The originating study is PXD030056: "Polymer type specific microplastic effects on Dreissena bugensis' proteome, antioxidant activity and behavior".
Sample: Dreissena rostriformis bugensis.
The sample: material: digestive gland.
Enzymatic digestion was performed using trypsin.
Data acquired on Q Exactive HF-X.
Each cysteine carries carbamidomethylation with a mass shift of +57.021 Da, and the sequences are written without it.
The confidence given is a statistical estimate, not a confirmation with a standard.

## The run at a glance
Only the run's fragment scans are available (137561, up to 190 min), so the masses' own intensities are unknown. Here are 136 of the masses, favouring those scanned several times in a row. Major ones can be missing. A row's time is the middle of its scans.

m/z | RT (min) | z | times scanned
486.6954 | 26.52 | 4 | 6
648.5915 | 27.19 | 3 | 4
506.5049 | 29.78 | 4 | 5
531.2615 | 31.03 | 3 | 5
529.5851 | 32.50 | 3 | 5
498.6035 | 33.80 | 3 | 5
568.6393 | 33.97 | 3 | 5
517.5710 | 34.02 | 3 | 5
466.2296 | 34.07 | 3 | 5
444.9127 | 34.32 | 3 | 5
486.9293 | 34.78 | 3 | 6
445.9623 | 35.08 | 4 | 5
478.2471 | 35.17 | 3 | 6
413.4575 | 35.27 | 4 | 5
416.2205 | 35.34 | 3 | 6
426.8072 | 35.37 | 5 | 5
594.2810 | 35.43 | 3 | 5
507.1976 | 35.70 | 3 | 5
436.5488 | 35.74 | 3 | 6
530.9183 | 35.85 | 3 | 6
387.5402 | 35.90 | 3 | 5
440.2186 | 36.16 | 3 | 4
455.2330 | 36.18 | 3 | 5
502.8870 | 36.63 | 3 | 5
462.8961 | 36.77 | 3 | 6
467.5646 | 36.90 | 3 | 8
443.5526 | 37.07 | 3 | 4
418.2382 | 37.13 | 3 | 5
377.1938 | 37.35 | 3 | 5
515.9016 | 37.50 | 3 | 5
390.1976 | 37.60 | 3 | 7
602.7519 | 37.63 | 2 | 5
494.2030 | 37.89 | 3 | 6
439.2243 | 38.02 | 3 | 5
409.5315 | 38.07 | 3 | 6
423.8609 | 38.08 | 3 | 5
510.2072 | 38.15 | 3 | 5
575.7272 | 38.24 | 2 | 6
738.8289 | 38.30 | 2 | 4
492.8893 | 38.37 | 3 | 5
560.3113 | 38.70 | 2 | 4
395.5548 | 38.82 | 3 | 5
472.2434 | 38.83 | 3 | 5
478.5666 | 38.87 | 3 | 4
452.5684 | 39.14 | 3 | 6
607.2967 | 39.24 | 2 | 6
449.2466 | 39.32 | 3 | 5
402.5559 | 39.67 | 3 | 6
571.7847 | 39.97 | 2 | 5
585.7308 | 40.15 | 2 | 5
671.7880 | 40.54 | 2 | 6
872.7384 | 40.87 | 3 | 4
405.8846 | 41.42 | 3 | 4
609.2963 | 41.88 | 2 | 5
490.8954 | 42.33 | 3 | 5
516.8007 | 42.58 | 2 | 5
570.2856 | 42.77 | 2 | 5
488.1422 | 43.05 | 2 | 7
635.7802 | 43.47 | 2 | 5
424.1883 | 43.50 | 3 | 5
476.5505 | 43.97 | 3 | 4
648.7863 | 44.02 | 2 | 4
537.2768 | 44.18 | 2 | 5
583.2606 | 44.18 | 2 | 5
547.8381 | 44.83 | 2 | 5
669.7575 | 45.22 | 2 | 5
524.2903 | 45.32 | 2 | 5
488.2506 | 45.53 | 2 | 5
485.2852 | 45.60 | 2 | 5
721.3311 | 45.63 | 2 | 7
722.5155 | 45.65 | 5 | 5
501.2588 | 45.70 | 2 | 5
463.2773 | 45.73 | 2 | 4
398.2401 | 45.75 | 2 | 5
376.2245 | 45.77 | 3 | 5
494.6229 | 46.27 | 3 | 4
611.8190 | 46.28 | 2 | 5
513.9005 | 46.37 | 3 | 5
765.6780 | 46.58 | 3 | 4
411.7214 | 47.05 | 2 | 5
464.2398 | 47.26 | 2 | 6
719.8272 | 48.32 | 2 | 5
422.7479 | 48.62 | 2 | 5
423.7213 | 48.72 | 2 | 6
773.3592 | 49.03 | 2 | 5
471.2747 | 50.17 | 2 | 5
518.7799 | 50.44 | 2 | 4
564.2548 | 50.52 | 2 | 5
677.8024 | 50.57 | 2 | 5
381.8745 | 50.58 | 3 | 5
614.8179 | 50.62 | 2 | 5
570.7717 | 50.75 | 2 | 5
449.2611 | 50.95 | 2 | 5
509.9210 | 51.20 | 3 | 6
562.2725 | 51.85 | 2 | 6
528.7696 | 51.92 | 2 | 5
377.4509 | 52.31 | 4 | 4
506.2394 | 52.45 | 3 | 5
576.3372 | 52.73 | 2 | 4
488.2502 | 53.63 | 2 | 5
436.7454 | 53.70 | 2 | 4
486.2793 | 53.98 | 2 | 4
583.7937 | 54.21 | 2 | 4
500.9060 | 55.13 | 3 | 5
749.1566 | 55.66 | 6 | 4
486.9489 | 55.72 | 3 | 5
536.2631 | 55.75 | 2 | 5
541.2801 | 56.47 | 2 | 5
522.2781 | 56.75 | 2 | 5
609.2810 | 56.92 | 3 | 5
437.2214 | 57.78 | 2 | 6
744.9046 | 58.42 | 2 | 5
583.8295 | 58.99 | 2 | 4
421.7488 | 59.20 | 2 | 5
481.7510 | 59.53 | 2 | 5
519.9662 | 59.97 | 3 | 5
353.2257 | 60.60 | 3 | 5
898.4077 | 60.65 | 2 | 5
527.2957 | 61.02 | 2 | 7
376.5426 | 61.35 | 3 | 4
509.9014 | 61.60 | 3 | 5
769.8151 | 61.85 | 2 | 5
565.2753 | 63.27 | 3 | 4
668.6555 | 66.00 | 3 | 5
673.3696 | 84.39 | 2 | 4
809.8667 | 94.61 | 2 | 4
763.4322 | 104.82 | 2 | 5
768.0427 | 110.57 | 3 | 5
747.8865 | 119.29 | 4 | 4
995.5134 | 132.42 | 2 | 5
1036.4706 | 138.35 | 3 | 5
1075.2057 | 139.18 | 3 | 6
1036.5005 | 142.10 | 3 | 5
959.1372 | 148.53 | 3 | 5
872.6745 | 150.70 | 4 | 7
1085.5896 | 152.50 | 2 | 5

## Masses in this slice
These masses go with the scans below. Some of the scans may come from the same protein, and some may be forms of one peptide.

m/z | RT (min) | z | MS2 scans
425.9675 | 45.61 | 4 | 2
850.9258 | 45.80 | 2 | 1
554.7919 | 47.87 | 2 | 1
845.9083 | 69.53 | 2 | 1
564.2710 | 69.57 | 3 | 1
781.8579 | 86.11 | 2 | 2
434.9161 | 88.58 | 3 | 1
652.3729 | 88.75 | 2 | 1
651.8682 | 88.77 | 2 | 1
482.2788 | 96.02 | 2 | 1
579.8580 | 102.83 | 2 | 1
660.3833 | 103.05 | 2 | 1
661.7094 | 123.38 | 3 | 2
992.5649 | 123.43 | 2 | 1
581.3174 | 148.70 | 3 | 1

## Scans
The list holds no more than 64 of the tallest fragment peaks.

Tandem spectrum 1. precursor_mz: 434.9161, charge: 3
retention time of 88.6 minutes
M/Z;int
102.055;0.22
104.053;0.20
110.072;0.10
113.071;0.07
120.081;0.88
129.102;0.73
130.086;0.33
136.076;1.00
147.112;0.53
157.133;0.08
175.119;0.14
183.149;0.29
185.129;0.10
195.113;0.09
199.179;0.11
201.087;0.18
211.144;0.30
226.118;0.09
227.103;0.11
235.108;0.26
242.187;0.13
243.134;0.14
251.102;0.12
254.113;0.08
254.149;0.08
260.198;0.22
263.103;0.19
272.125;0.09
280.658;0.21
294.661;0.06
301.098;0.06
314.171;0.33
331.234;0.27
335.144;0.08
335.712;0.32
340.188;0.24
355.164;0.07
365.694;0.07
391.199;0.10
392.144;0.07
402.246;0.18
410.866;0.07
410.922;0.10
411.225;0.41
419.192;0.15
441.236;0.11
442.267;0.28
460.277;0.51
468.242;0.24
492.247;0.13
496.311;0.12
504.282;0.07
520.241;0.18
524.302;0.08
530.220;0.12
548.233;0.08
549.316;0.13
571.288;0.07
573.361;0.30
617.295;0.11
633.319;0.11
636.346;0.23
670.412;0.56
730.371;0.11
Identified fragments: 102.055: imm E, 120.081: imm F, 129.102: y1-H2O, 130.086: y1-NH3, 147.112: y1, 242.187: b2, 260.198: y2, 314.171: int LEA, 331.234: y3, 335.712: y6²⁺, 340.188: b3-NH3, 365.694: b6²⁺, 391.199: int KDF, 392.144: int DFE, 411.225: int PLEA, 442.267: y4-H2O, 460.277: y4, 504.282: b4, 520.241: int KDFE, 573.361: y5, 633.319: b5, 670.412: y6, 730.371: b6
Suggested sequence: IKDFEPLEALK
Confidence in the match: confident
From: Acidic leucine-rich nuclear phosphoprotein 32 family member A (DPMN_038395, A0A9D4ME62, Dreissena polymorpha)

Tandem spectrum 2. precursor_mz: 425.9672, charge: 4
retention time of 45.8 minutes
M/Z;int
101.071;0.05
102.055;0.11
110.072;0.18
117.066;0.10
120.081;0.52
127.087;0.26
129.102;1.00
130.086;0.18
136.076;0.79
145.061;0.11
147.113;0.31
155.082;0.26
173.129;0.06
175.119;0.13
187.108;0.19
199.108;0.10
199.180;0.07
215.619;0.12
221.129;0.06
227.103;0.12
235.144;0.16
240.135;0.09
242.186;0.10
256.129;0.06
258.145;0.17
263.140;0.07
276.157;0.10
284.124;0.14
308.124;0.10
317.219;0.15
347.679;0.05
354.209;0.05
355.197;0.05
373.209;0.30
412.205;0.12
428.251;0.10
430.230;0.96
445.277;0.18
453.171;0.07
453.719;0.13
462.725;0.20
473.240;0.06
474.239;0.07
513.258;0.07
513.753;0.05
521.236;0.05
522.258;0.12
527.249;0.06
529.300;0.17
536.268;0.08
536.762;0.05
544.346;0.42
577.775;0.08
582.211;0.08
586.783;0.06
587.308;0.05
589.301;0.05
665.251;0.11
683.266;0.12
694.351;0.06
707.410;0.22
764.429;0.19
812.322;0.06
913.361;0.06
Identified fragments: 102.055: imm E, 110.072: imm H, 120.081: imm F, 127.087: int GP-CO, 129.102: y1-H2O, 130.086: y1-NH3, 147.113: y1, 155.082: int GP, 187.108: y3²⁺, 199.108: int PE-CO, 215.619: y4²⁺, 227.103: int PE, 242.186: b2, 258.145: y2-H2O, 276.157: y2, 284.124: int GPE, 347.679: b6²⁺, 355.197: y3-H2O, 373.209: y3, 412.205: b7²⁺, 430.230: y4, 453.171: int EEGH, 453.719: b8-H2O²⁺, 462.725: b8²⁺, 527.249: b9-H2O²⁺, 529.300: y5, 577.775: b10-H2O²⁺, 586.783: b10²⁺, 694.351: b6
Suggested sequence: LKEEGHETFTVGPEK
Confidence in the match: confident
From: DJ-1/PfpI domain-containing protein (DPMN_092303, A0A9D4R014, Dreissena polymorpha)

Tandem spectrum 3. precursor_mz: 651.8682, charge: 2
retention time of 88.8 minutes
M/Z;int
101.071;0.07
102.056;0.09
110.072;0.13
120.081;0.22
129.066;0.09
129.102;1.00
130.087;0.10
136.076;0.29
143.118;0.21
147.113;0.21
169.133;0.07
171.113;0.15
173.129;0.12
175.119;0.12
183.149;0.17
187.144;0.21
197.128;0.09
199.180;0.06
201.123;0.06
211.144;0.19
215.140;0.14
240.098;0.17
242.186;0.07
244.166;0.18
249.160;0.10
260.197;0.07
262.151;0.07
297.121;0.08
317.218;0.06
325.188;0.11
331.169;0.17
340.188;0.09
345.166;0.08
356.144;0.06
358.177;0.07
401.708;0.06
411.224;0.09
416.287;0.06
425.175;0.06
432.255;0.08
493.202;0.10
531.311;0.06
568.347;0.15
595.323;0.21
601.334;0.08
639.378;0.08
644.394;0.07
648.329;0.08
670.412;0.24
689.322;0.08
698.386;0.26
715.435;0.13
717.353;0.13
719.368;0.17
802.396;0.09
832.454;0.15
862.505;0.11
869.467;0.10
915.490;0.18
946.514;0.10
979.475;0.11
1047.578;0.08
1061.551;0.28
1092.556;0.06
Same neutral mass as scan 1, at another charge and at about the same time. Shared peaks include that scan's b2, y1, y2 and y6.
Identified fragments: 102.056: imm E, 120.081: imm F, 129.102: y1-H2O, 130.087: y1-NH3, 147.113: y1, 242.186: b2, 260.197: y2, 340.188: b3-NH3, 595.323: y10²⁺, 670.412: y6, 1061.551: y9
Suggested sequence: IKDFEPLEALK
Confidence in the match: confident
From: Acidic leucine-rich nuclear phosphoprotein 32 family member A (DPMN_038395, A0A9D4ME62, Dreissena polymorpha)

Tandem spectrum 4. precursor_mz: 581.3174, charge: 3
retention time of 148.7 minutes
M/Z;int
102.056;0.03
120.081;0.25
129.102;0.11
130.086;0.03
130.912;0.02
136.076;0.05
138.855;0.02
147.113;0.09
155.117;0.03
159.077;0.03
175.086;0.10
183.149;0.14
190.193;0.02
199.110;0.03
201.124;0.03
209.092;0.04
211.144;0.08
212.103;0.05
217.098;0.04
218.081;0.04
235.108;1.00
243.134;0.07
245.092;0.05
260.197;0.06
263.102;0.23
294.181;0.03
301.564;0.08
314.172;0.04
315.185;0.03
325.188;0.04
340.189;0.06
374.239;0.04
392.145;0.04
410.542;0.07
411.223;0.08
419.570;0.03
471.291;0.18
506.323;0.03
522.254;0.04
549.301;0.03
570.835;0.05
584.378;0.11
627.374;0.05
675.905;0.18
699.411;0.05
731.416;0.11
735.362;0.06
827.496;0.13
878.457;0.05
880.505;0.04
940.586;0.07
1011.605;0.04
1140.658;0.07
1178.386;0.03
Identified fragments: 102.056: imm E, 120.081: imm F, 129.102: y1-H2O, 130.086: y1-NH3, 147.113: y1, 183.149: int PL-CO, 211.144: int PL, 212.103: int PN, 235.108: a2, 243.134: int LE, 245.092: b2-H2O, 260.197: y2, 263.102: b2, 314.172: int LEA, 325.188: int LPN, 340.189: int EPL, 374.239: y3, 392.145: b3, 411.223: int PLEA, 471.291: y4, 506.323: y9²⁺, 570.835: y10²⁺, 584.378: y5, 627.374: y11²⁺, 675.905: y12²⁺, 699.411: y6, 731.416: y13-H2O²⁺, 827.496: y7, 940.586: y8, 1011.605: y9, 1140.658: y10
Suggested sequence: DFEPLEALKDLPNLK
Confidence in the match: confident
From: Acidic leucine-rich nuclear phosphoprotein 32 family member A (DPMN_038395, A0A9D4ME62, Dreissena polymorpha)

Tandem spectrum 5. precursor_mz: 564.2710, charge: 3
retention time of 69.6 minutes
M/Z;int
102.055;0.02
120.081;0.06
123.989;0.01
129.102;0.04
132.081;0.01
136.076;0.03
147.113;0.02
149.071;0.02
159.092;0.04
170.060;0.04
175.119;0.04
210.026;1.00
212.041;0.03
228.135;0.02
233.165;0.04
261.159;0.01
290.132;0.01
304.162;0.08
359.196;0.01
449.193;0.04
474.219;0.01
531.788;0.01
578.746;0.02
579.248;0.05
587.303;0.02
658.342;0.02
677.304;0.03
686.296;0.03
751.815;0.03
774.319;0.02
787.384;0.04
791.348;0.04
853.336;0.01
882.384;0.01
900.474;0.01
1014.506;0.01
Identified fragments: 102.055: imm E, 175.119: y1, 449.193: y3, 474.219: b4, 587.303: b5, 658.342: b6, 677.304: y5, 774.319: y6-NH3, 787.384: b7, 791.348: y6, 900.474: b8, 1014.506: b9
Suggested sequence: KESEIAELNLDNCR
Confidence in the match: probable
From: Acidic leucine-rich nuclear phosphoprotein 32 family member A (DPMN_038395, A0A9D4ME62, Dreissena polymorpha)

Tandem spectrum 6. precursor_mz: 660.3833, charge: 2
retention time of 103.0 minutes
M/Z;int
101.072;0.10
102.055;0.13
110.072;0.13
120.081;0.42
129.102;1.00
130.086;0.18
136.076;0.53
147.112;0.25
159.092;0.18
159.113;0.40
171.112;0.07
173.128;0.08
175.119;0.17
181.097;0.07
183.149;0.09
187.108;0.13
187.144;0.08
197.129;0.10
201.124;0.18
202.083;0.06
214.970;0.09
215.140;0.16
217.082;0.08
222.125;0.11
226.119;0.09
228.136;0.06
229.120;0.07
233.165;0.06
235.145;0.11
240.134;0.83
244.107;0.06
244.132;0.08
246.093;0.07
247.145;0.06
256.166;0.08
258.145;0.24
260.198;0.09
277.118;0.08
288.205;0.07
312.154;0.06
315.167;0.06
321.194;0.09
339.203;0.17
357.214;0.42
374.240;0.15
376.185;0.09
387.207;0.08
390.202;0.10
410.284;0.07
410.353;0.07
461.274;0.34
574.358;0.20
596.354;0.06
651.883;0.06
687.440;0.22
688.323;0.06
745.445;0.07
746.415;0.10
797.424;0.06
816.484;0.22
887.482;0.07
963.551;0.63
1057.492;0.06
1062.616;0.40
Identified fragments: 102.055: a1, 120.081: imm F, 129.102: y1-H2O, 130.086: y1-NH3, 147.112: y1, 173.128: int LS-CO, 201.124: int LS, 202.083: int SN, 228.136: int NL, 240.134: b2-H2O, 247.145: int VF, 258.145: b2, 260.198: y2, 277.118: int FE, 315.167: int LSN, 339.203: b3-H2O, 357.214: b3, 374.240: y3, 376.185: int VFE, 390.202: int FEL, 461.274: y4, 574.358: y5, 687.440: y6, 746.415: b6, 816.484: y7, 963.551: y8, 1062.616: y9
Suggested sequence: EKVFELLSNLK
Confidence in the match: confident
From: Acidic leucine-rich nuclear phosphoprotein 32 family member A (DPMN_038395, A0A9D4ME62, Dreissena polymorpha)

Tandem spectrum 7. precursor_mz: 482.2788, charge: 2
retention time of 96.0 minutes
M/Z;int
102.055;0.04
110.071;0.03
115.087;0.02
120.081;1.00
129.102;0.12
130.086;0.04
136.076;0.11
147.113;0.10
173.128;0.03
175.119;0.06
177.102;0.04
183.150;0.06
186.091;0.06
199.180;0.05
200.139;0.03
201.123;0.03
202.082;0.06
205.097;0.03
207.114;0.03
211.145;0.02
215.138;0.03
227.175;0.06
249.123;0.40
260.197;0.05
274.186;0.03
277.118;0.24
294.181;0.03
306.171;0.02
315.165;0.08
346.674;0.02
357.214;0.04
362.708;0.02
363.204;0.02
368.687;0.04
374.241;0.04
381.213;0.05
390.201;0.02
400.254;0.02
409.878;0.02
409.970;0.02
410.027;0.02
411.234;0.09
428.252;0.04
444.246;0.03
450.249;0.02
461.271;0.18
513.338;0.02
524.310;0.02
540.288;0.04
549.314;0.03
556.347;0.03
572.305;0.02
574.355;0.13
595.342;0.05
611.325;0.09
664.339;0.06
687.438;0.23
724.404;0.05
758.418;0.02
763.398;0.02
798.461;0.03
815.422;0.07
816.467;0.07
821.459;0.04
Relative to scan 6, the neutral mass is about 356.21 Da lighter. Recurring here: scan 6's y1, y2, y3, y4, y5 and y6. Shifted by that mass: scan 6's b6 to 390.201 (b3 here).
Identified fragments: 102.055: imm E, 120.081: imm F, 129.102: y1-H2O, 130.086: y1-NH3, 147.113: y1, 173.128: int LS-CO, 199.180: int LL-CO, 201.123: int LS, 202.082: int SN, 227.175: int LL, 249.123: a2, 260.197: y2, 277.118: b2, 315.165: int LSN, 357.214: y3-NH3, 374.241: y3, 390.201: b3, 428.252: int LLSN, 444.246: y4-NH3, 461.271: y4, 556.347: y5-H2O, 572.305: b5-H2O, 574.355: y5, 687.438: y6
Suggested sequence: FELLSNLK
Confidence in the match: confident
From: Acidic leucine-rich nuclear phosphoprotein 32 family member A (DPMN_038395, A0A9D4ME62, Dreissena polymorpha)

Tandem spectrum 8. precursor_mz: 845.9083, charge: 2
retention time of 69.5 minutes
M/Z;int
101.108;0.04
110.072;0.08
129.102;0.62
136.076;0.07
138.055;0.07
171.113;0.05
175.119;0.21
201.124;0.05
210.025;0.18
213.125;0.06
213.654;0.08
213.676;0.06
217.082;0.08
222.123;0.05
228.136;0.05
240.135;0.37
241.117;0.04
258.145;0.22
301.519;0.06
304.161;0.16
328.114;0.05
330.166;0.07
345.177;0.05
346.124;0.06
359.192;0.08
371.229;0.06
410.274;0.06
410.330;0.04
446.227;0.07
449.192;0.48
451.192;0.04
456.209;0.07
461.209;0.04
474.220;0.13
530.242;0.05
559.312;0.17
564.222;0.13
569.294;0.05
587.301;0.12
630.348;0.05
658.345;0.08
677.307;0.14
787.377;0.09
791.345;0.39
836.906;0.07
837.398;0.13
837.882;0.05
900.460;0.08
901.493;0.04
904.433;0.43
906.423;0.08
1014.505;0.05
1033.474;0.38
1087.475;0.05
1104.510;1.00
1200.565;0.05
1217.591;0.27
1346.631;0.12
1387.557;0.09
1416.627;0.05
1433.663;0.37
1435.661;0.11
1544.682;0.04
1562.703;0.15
Same neutral mass as scan 5, in a different charge state and at about the same time. Shared peaks include that scan's b6, b7, b8, b9, y1, y3, y5 and y6.
Identified fragments: 101.108: a1, 175.119: y1, 217.082: int ES, 228.136: int LN, 240.135: b2-H2O, 241.117: b2-NH3, 258.145: b2, 328.114: int ESE-H2O, 330.166: int SEI, 345.177: b3, 346.124: int ESE, 446.227: a4, 449.192: y3, 456.209: b4-H2O, 474.220: b4, 559.312: a5, 564.222: y4, 569.294: b5-H2O, 587.301: b5, 630.348: a6, 658.345: b6, 677.307: y5, 787.377: b7, 791.345: y6, 836.906: precursor-H2O²⁺, 837.398: precursor-NH3²⁺, 900.460: b8, 904.433: y7, 1014.505: b9, 1033.474: y8, 1087.475: y9-NH3, 1104.510: y9, 1200.565: y10-NH3, 1217.591: y10, 1346.631: y11, 1416.627: y12-NH3, 1433.663: y12, 1544.682: y13-H2O, 1562.703: y13
Suggested sequence: KESEIAELNLDNCR
Confidence in the match: confident
From: Acidic leucine-rich nuclear phosphoprotein 32 family member A (DPMN_038395, A0A9D4ME62, Dreissena polymorpha)

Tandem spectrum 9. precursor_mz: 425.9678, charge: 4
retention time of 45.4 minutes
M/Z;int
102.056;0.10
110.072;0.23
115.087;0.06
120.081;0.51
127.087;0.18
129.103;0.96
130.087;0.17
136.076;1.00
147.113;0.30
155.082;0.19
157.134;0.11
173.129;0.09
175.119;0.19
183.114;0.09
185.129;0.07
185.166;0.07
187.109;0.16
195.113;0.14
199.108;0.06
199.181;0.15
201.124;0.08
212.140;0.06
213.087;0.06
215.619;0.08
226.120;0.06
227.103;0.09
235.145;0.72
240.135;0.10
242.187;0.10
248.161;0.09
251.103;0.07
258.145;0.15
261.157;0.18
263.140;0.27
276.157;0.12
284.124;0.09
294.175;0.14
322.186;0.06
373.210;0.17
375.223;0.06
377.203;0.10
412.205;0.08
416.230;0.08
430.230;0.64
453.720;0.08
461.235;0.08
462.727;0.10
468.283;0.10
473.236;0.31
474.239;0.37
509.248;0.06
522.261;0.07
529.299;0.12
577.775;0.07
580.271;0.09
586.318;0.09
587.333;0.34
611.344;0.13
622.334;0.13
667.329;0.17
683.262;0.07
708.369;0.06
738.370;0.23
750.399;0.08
The same precursor as scan 2 and at about the same time. Shared peaks include that scan's b8²⁺, y1, y2, y3, y3²⁺, y4, y4²⁺ and y5.
Identified fragments: 102.056: imm E, 110.072: imm H, 120.081: imm F, 129.103: y1-H2O, 130.087: y1-NH3, 147.113: y1, 187.109: y3²⁺, 215.619: y4²⁺, 242.187: b2, 258.145: y2-H2O, 276.157: y2, 284.124: int GPE, 373.210: y3, 412.205: b7²⁺, 430.230: y4, 453.720: b8-H2O²⁺, 462.727: b8²⁺, 529.299: y5, 577.775: b10-H2O²⁺
Suggested sequence: LKEEGHETFTVGPEK
Confidence in the match: confident
From: DJ-1/PfpI domain-containing protein (DPMN_092303, A0A9D4R014, Dreissena polymorpha)

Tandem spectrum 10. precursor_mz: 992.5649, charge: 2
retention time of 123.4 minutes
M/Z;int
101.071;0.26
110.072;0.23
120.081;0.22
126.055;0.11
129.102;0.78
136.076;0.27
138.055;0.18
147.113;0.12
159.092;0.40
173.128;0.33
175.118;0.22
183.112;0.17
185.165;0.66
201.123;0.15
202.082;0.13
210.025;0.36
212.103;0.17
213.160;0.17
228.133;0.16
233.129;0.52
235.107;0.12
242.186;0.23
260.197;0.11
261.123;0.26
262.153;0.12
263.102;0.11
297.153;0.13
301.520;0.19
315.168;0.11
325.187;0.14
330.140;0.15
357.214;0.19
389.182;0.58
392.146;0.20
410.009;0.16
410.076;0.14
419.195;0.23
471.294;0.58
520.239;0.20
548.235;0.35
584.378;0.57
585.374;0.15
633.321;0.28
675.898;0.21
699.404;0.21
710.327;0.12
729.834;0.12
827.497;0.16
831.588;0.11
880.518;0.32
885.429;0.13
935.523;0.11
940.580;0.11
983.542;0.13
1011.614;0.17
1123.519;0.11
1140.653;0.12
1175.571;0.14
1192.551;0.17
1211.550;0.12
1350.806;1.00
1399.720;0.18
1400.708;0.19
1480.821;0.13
Identified fragments: 120.081: imm F, 129.102: y1-H2O, 147.113: y1, 242.186: b2, 260.197: y2, 325.187: int LPN, 357.214: b3, 392.146: int DFE, 471.294: y4, 520.239: int KDFE, 584.378: y5, 633.321: b5, 675.898: y12²⁺, 699.404: y6, 827.497: y7, 935.523: y16²⁺, 940.580: y8, 983.542: precursor-NH3²⁺, 1011.614: y9, 1140.653: y10, 1350.806: y12, 1399.720: b12
Suggested sequence: IKDFEPLEALKDLPNLK at M+1
Confidence in the match: confident
From: Acidic leucine-rich nuclear phosphoprotein 32 family member A (DPMN_038395, A0A9D4ME62, Dreissena polymorpha)

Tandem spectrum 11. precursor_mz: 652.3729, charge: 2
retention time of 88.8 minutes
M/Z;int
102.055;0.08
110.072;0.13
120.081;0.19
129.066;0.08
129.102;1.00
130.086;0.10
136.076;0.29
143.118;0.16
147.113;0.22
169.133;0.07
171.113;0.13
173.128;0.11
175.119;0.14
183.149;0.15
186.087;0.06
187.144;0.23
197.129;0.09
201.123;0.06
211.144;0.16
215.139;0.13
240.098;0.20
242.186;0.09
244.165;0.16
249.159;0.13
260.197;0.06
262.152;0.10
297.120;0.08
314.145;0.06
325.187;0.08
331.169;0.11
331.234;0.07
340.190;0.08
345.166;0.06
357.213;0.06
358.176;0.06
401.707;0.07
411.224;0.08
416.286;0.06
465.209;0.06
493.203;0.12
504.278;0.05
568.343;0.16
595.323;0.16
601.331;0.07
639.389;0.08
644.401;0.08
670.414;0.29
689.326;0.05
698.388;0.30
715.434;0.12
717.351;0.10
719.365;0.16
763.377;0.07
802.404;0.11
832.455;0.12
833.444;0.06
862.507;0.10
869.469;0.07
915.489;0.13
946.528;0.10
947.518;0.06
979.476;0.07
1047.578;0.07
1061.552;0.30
Identified fragments: 102.055: imm E, 120.081: imm F, 129.102: y1-H2O, 130.086: y1-NH3, 147.113: y1, 242.186: b2, 260.197: y2, 331.234: y3, 340.190: b3-NH3, 357.213: b3, 411.224: int PLEA, 504.278: b4, 595.323: y10²⁺, 670.414: y6, 946.528: y8, 1061.552: y9
Suggested sequence: IKDFEPLEALK at M+1
Confidence in the match: confident
From: Acidic leucine-rich nuclear phosphoprotein 32 family member A (DPMN_038395, A0A9D4ME62, Dreissena polymorpha)

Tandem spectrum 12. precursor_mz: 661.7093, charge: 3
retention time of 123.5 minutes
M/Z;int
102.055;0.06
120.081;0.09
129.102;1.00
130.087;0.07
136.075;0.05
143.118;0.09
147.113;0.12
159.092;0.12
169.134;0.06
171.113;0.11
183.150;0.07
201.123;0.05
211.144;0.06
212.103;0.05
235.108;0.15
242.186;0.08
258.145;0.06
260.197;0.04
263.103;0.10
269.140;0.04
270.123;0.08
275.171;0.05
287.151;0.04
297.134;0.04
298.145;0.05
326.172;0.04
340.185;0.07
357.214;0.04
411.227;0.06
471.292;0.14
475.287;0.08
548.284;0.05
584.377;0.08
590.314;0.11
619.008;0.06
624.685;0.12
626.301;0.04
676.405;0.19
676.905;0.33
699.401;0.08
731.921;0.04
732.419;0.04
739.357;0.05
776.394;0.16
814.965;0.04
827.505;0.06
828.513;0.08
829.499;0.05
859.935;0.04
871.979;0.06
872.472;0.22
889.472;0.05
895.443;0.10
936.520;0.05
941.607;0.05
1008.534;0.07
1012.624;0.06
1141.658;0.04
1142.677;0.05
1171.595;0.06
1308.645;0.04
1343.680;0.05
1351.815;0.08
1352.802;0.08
Against scan 4, this peptide measures about 241.18 Da heavier. Shared peaks include that scan's y1, y2, y4, y5, y6 and y7.
Identified fragments: 102.055: imm E, 120.081: imm F, 129.102: y1-H2O, 130.087: y1-NH3, 147.113: y1, 242.186: b2, 260.197: y2, 340.185: b3-NH3, 357.214: b3, 471.292: y4, 584.377: y5, 699.401: y6, 827.505: y7
Suggested sequence: IKDFEPLEALKDLPNLK
Confidence in the match: confident
From: Acidic leucine-rich nuclear phosphoprotein 32 family member A (DPMN_038395, A0A9D4ME62, Dreissena polymorpha)

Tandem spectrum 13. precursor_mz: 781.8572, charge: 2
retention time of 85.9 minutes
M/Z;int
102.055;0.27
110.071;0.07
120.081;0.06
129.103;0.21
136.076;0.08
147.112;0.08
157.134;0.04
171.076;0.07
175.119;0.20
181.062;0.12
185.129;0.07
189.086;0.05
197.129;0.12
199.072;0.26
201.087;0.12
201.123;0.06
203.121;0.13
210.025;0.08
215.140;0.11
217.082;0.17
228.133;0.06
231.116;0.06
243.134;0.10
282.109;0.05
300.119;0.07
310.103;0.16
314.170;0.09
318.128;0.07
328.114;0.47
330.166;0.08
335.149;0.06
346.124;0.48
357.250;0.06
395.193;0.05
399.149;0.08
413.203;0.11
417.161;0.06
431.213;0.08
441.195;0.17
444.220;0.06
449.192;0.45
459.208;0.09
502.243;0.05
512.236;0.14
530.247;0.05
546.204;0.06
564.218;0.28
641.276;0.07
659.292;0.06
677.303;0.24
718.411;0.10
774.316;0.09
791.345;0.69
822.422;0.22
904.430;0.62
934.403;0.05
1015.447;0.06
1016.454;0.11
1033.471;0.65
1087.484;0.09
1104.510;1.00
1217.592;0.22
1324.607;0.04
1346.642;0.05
Against scan 5, this peptide measures about 128.09 Da lighter. Shared peaks include scan 5's y1, y3, y5 and y6. Shifted by that mass: that scan's b4 to 346.124 (b3 here), b5 to 459.208 (b4 here), b6 to 530.247 (b5 here), b7 to 659.292 (b6 here).
Identified fragments: 102.055: a1, 157.134: int IA-CO, 175.119: y1, 185.129: int IA, 189.086: a2, 199.072: b2-H2O, 201.087: int AE, 215.140: int EI-CO, 217.082: b2, 228.133: int LN, 243.134: int EI, 314.170: int EIA, 318.128: a3, 328.114: b3-H2O, 330.166: int SEI, 335.149: y2, 346.124: b3, 431.213: a4, 441.195: b4-H2O, 449.192: y3, 459.208: b4, 512.236: b5-H2O, 530.247: b5, 546.204: y4-H2O, 564.218: y4, 641.276: b6-H2O, 659.292: b6, 677.303: y5, 774.316: y6-NH3, 791.345: y6, 904.430: y7, 1016.454: y8-NH3, 1033.471: y8, 1087.484: y9-NH3, 1104.510: y9, 1217.592: y10, 1346.642: y11
Suggested sequence: ESEIAELNLDNCR
Confidence in the match: confident
From: Acidic leucine-rich nuclear phosphoprotein 32 family member A (DPMN_038395, A0A9D4ME62, Dreissena polymorpha)

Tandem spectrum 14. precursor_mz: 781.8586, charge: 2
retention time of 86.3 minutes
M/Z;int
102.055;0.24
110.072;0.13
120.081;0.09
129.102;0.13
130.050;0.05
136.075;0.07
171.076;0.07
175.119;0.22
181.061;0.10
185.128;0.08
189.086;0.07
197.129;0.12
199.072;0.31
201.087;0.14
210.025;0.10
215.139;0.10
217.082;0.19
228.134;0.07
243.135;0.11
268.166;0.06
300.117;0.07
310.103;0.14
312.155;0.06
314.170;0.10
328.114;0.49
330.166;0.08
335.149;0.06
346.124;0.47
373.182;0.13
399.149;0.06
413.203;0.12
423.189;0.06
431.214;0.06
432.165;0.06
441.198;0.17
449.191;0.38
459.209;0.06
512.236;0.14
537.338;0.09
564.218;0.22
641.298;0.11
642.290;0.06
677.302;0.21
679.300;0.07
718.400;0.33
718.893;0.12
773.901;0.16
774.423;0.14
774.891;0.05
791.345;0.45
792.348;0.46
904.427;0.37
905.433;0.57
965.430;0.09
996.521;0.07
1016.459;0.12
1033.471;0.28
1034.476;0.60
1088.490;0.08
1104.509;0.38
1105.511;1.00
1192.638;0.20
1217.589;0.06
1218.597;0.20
The same precursor as scan 13 and at about the same time. Shared peaks include that scan's y3, y4, y5, y6, y7, y8, y9 and y10.
Identified fragments: 102.055: a1, 175.119: y1, 185.128: int IA, 189.086: a2, 199.072: b2-H2O, 201.087: int AE, 215.139: int EI-CO, 217.082: b2, 228.134: int LN, 243.135: int EI, 312.155: int SEI-H2O, 314.170: int EIA, 328.114: b3-H2O, 330.166: int SEI, 335.149: y2, 346.124: b3, 431.214: a4, 432.165: y3-NH3, 441.198: b4-H2O, 449.191: y3, 459.209: b4, 512.236: b5-H2O, 564.218: y4, 677.302: y5, 791.345: y6, 792.348: y6 isotope, 904.427: y7, 1033.471: y8, 1104.509: y9, 1217.589: y10
Suggested sequence: ESEIAELNLDNCR
Confidence in the match: confident
From: Acidic leucine-rich nuclear phosphoprotein 32 family member A (DPMN_038395, A0A9D4ME62, Dreissena polymorpha)

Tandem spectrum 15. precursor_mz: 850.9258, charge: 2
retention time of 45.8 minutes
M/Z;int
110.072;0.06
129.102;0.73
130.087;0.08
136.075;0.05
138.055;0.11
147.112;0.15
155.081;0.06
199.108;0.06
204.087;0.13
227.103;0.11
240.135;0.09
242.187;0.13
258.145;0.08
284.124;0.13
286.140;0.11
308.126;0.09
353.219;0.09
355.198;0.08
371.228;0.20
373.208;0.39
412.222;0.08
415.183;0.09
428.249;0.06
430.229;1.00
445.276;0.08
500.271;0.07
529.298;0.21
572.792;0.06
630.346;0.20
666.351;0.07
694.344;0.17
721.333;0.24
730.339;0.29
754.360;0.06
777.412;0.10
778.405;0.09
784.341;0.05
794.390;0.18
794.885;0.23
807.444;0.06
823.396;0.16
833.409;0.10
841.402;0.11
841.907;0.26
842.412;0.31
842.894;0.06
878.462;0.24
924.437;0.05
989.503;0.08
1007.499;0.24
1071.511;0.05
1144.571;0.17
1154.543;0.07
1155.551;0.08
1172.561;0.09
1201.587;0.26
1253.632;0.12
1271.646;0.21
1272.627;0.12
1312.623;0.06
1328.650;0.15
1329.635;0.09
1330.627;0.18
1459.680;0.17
The same neutral mass as scan 2, at another charge and at about the same time. Recurring here: scan 2's b2, y1, y3, y4 and y5.
Identified fragments: 110.072: imm H, 129.102: y1-H2O, 130.087: y1-NH3, 147.112: y1, 155.081: int GP, 199.108: int PE-CO, 227.103: int PE, 242.187: b2, 258.145: y2-H2O, 284.124: int GPE, 353.219: b3-H2O, 355.198: y3-H2O, 371.228: b3, 373.208: y3, 412.222: y4-H2O, 430.229: y4, 500.271: b4, 529.298: y5, 572.792: y10²⁺, 630.346: y6, 721.333: y13-H2O²⁺, 730.339: y13²⁺, 777.412: y7, 794.390: y14²⁺, 823.396: b7, 842.412: precursor-NH3²⁺, 878.462: y8, 924.437: b8, 989.503: y9-H2O, 1007.499: y9, 1071.511: b9, 1144.571: y10, 1154.543: b10-H2O, 1155.551: b10-H2O isotope, 1172.561: b10, 1201.587: y11, 1312.623: y12-H2O, 1328.650: b12, 1330.627: y12, 1459.680: y13
Suggested sequence: LKEEGHETFTVGPEK
Confidence in the match: confident
From: DJ-1/PfpI domain-containing protein (DPMN_092303, A0A9D4R014, Dreissena polymorpha)

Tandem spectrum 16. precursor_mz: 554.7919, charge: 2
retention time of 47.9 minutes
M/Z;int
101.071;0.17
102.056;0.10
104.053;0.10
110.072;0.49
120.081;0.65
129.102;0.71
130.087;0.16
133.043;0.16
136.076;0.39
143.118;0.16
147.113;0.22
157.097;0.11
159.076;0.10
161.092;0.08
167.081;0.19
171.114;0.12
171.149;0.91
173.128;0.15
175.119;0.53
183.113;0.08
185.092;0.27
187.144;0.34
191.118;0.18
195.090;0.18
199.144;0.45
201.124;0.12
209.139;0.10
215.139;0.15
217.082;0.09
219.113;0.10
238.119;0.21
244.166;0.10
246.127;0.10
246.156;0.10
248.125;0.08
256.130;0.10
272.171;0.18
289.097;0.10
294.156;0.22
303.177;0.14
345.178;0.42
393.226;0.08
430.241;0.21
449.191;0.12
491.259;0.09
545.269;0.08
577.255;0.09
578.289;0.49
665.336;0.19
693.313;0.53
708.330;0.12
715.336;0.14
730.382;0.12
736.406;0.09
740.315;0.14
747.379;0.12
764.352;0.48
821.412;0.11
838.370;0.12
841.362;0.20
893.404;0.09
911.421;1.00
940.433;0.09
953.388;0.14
Identified fragments: -
Suggested sequence: unassigned

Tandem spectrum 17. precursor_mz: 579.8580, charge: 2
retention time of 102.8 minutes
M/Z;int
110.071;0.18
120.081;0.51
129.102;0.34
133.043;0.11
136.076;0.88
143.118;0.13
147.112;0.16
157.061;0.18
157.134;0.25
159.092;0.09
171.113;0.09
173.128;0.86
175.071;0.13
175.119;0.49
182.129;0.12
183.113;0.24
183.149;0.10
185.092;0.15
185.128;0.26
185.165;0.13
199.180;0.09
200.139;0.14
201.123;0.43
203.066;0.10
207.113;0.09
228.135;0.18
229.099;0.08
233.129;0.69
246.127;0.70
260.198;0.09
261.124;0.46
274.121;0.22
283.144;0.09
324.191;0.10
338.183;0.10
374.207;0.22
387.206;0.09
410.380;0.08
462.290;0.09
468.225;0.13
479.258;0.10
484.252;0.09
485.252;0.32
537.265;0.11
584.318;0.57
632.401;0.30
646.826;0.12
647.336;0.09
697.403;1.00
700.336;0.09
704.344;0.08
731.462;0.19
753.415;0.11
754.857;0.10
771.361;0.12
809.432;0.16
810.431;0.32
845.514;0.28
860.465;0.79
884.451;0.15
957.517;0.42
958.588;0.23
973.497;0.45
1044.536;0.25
Identified fragments: 129.102: y1-H2O, 147.112: y1, 173.128: a2, 183.113: b2-H2O, 201.123: b2, 260.198: y2, 462.290: y4, 632.401: y6, 731.462: y7, 845.514: y8, 958.588: y9
Suggested sequence: SIINVGLTTLK
Confidence in the match: confident
From: Acidic leucine-rich nuclear phosphoprotein 32 family member A (DPMN_038395, A0A9D4ME62, Dreissena polymorpha)

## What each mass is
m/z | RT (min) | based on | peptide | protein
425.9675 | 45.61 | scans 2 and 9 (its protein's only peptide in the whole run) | LKEEGHETFTVGPEK | DJ-1/PfpI domain-containing protein (A0A9D4R014) (rests on one peptide)
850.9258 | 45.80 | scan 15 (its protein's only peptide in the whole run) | LKEEGHETFTVGPEK | DJ-1/PfpI domain-containing protein (A0A9D4R014) (rests on one peptide)
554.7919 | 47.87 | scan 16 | no label | -
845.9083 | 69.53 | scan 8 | KESEIAELNLDNCR | Acidic leucine-rich nuclear phosphoprotein 32 family member A (A0A9D4ME62)
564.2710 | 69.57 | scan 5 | KESEIAELNLDNCR | Acidic leucine-rich nuclear phosphoprotein 32 family member A (A0A9D4ME62)
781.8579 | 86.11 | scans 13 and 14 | ESEIAELNLDNCR | Acidic leucine-rich nuclear phosphoprotein 32 family member A (A0A9D4ME62)
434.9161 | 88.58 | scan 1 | IKDFEPLEALK | Acidic leucine-rich nuclear phosphoprotein 32 family member A (A0A9D4ME62)
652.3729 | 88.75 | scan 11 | IKDFEPLEALK at M+1 | Acidic leucine-rich nuclear phosphoprotein 32 family member A (A0A9D4ME62)
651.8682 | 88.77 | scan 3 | IKDFEPLEALK | Acidic leucine-rich nuclear phosphoprotein 32 family member A (A0A9D4ME62)
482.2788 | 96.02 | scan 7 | FELLSNLK | Acidic leucine-rich nuclear phosphoprotein 32 family member A (A0A9D4ME62)
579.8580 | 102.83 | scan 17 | SIINVGLTTLK | Acidic leucine-rich nuclear phosphoprotein 32 family member A (A0A9D4ME62)
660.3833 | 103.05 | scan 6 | EKVFELLSNLK | Acidic leucine-rich nuclear phosphoprotein 32 family member A (A0A9D4ME62)
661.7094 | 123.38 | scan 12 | IKDFEPLEALKDLPNLK | Acidic leucine-rich nuclear phosphoprotein 32 family member A (A0A9D4ME62)
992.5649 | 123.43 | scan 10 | IKDFEPLEALKDLPNLK at M+1 | Acidic leucine-rich nuclear phosphoprotein 32 family member A (A0A9D4ME62)
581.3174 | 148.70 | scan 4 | DFEPLEALKDLPNLK | Acidic leucine-rich nuclear phosphoprotein 32 family member A (A0A9D4ME62)

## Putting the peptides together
- Scans 1, 3, 4, 5, 6, 7, 8, 10, 11, 12, 13, 14 and 17: 8 peptides of Acidic leucine-rich nuclear phosphoprotein 32 family member A (DPMN_038395, A0A9D4ME62, Dreissena polymorpha). These scans cover residues 15-28, 46-56, 97-113 and 130-140 of its 275 residues.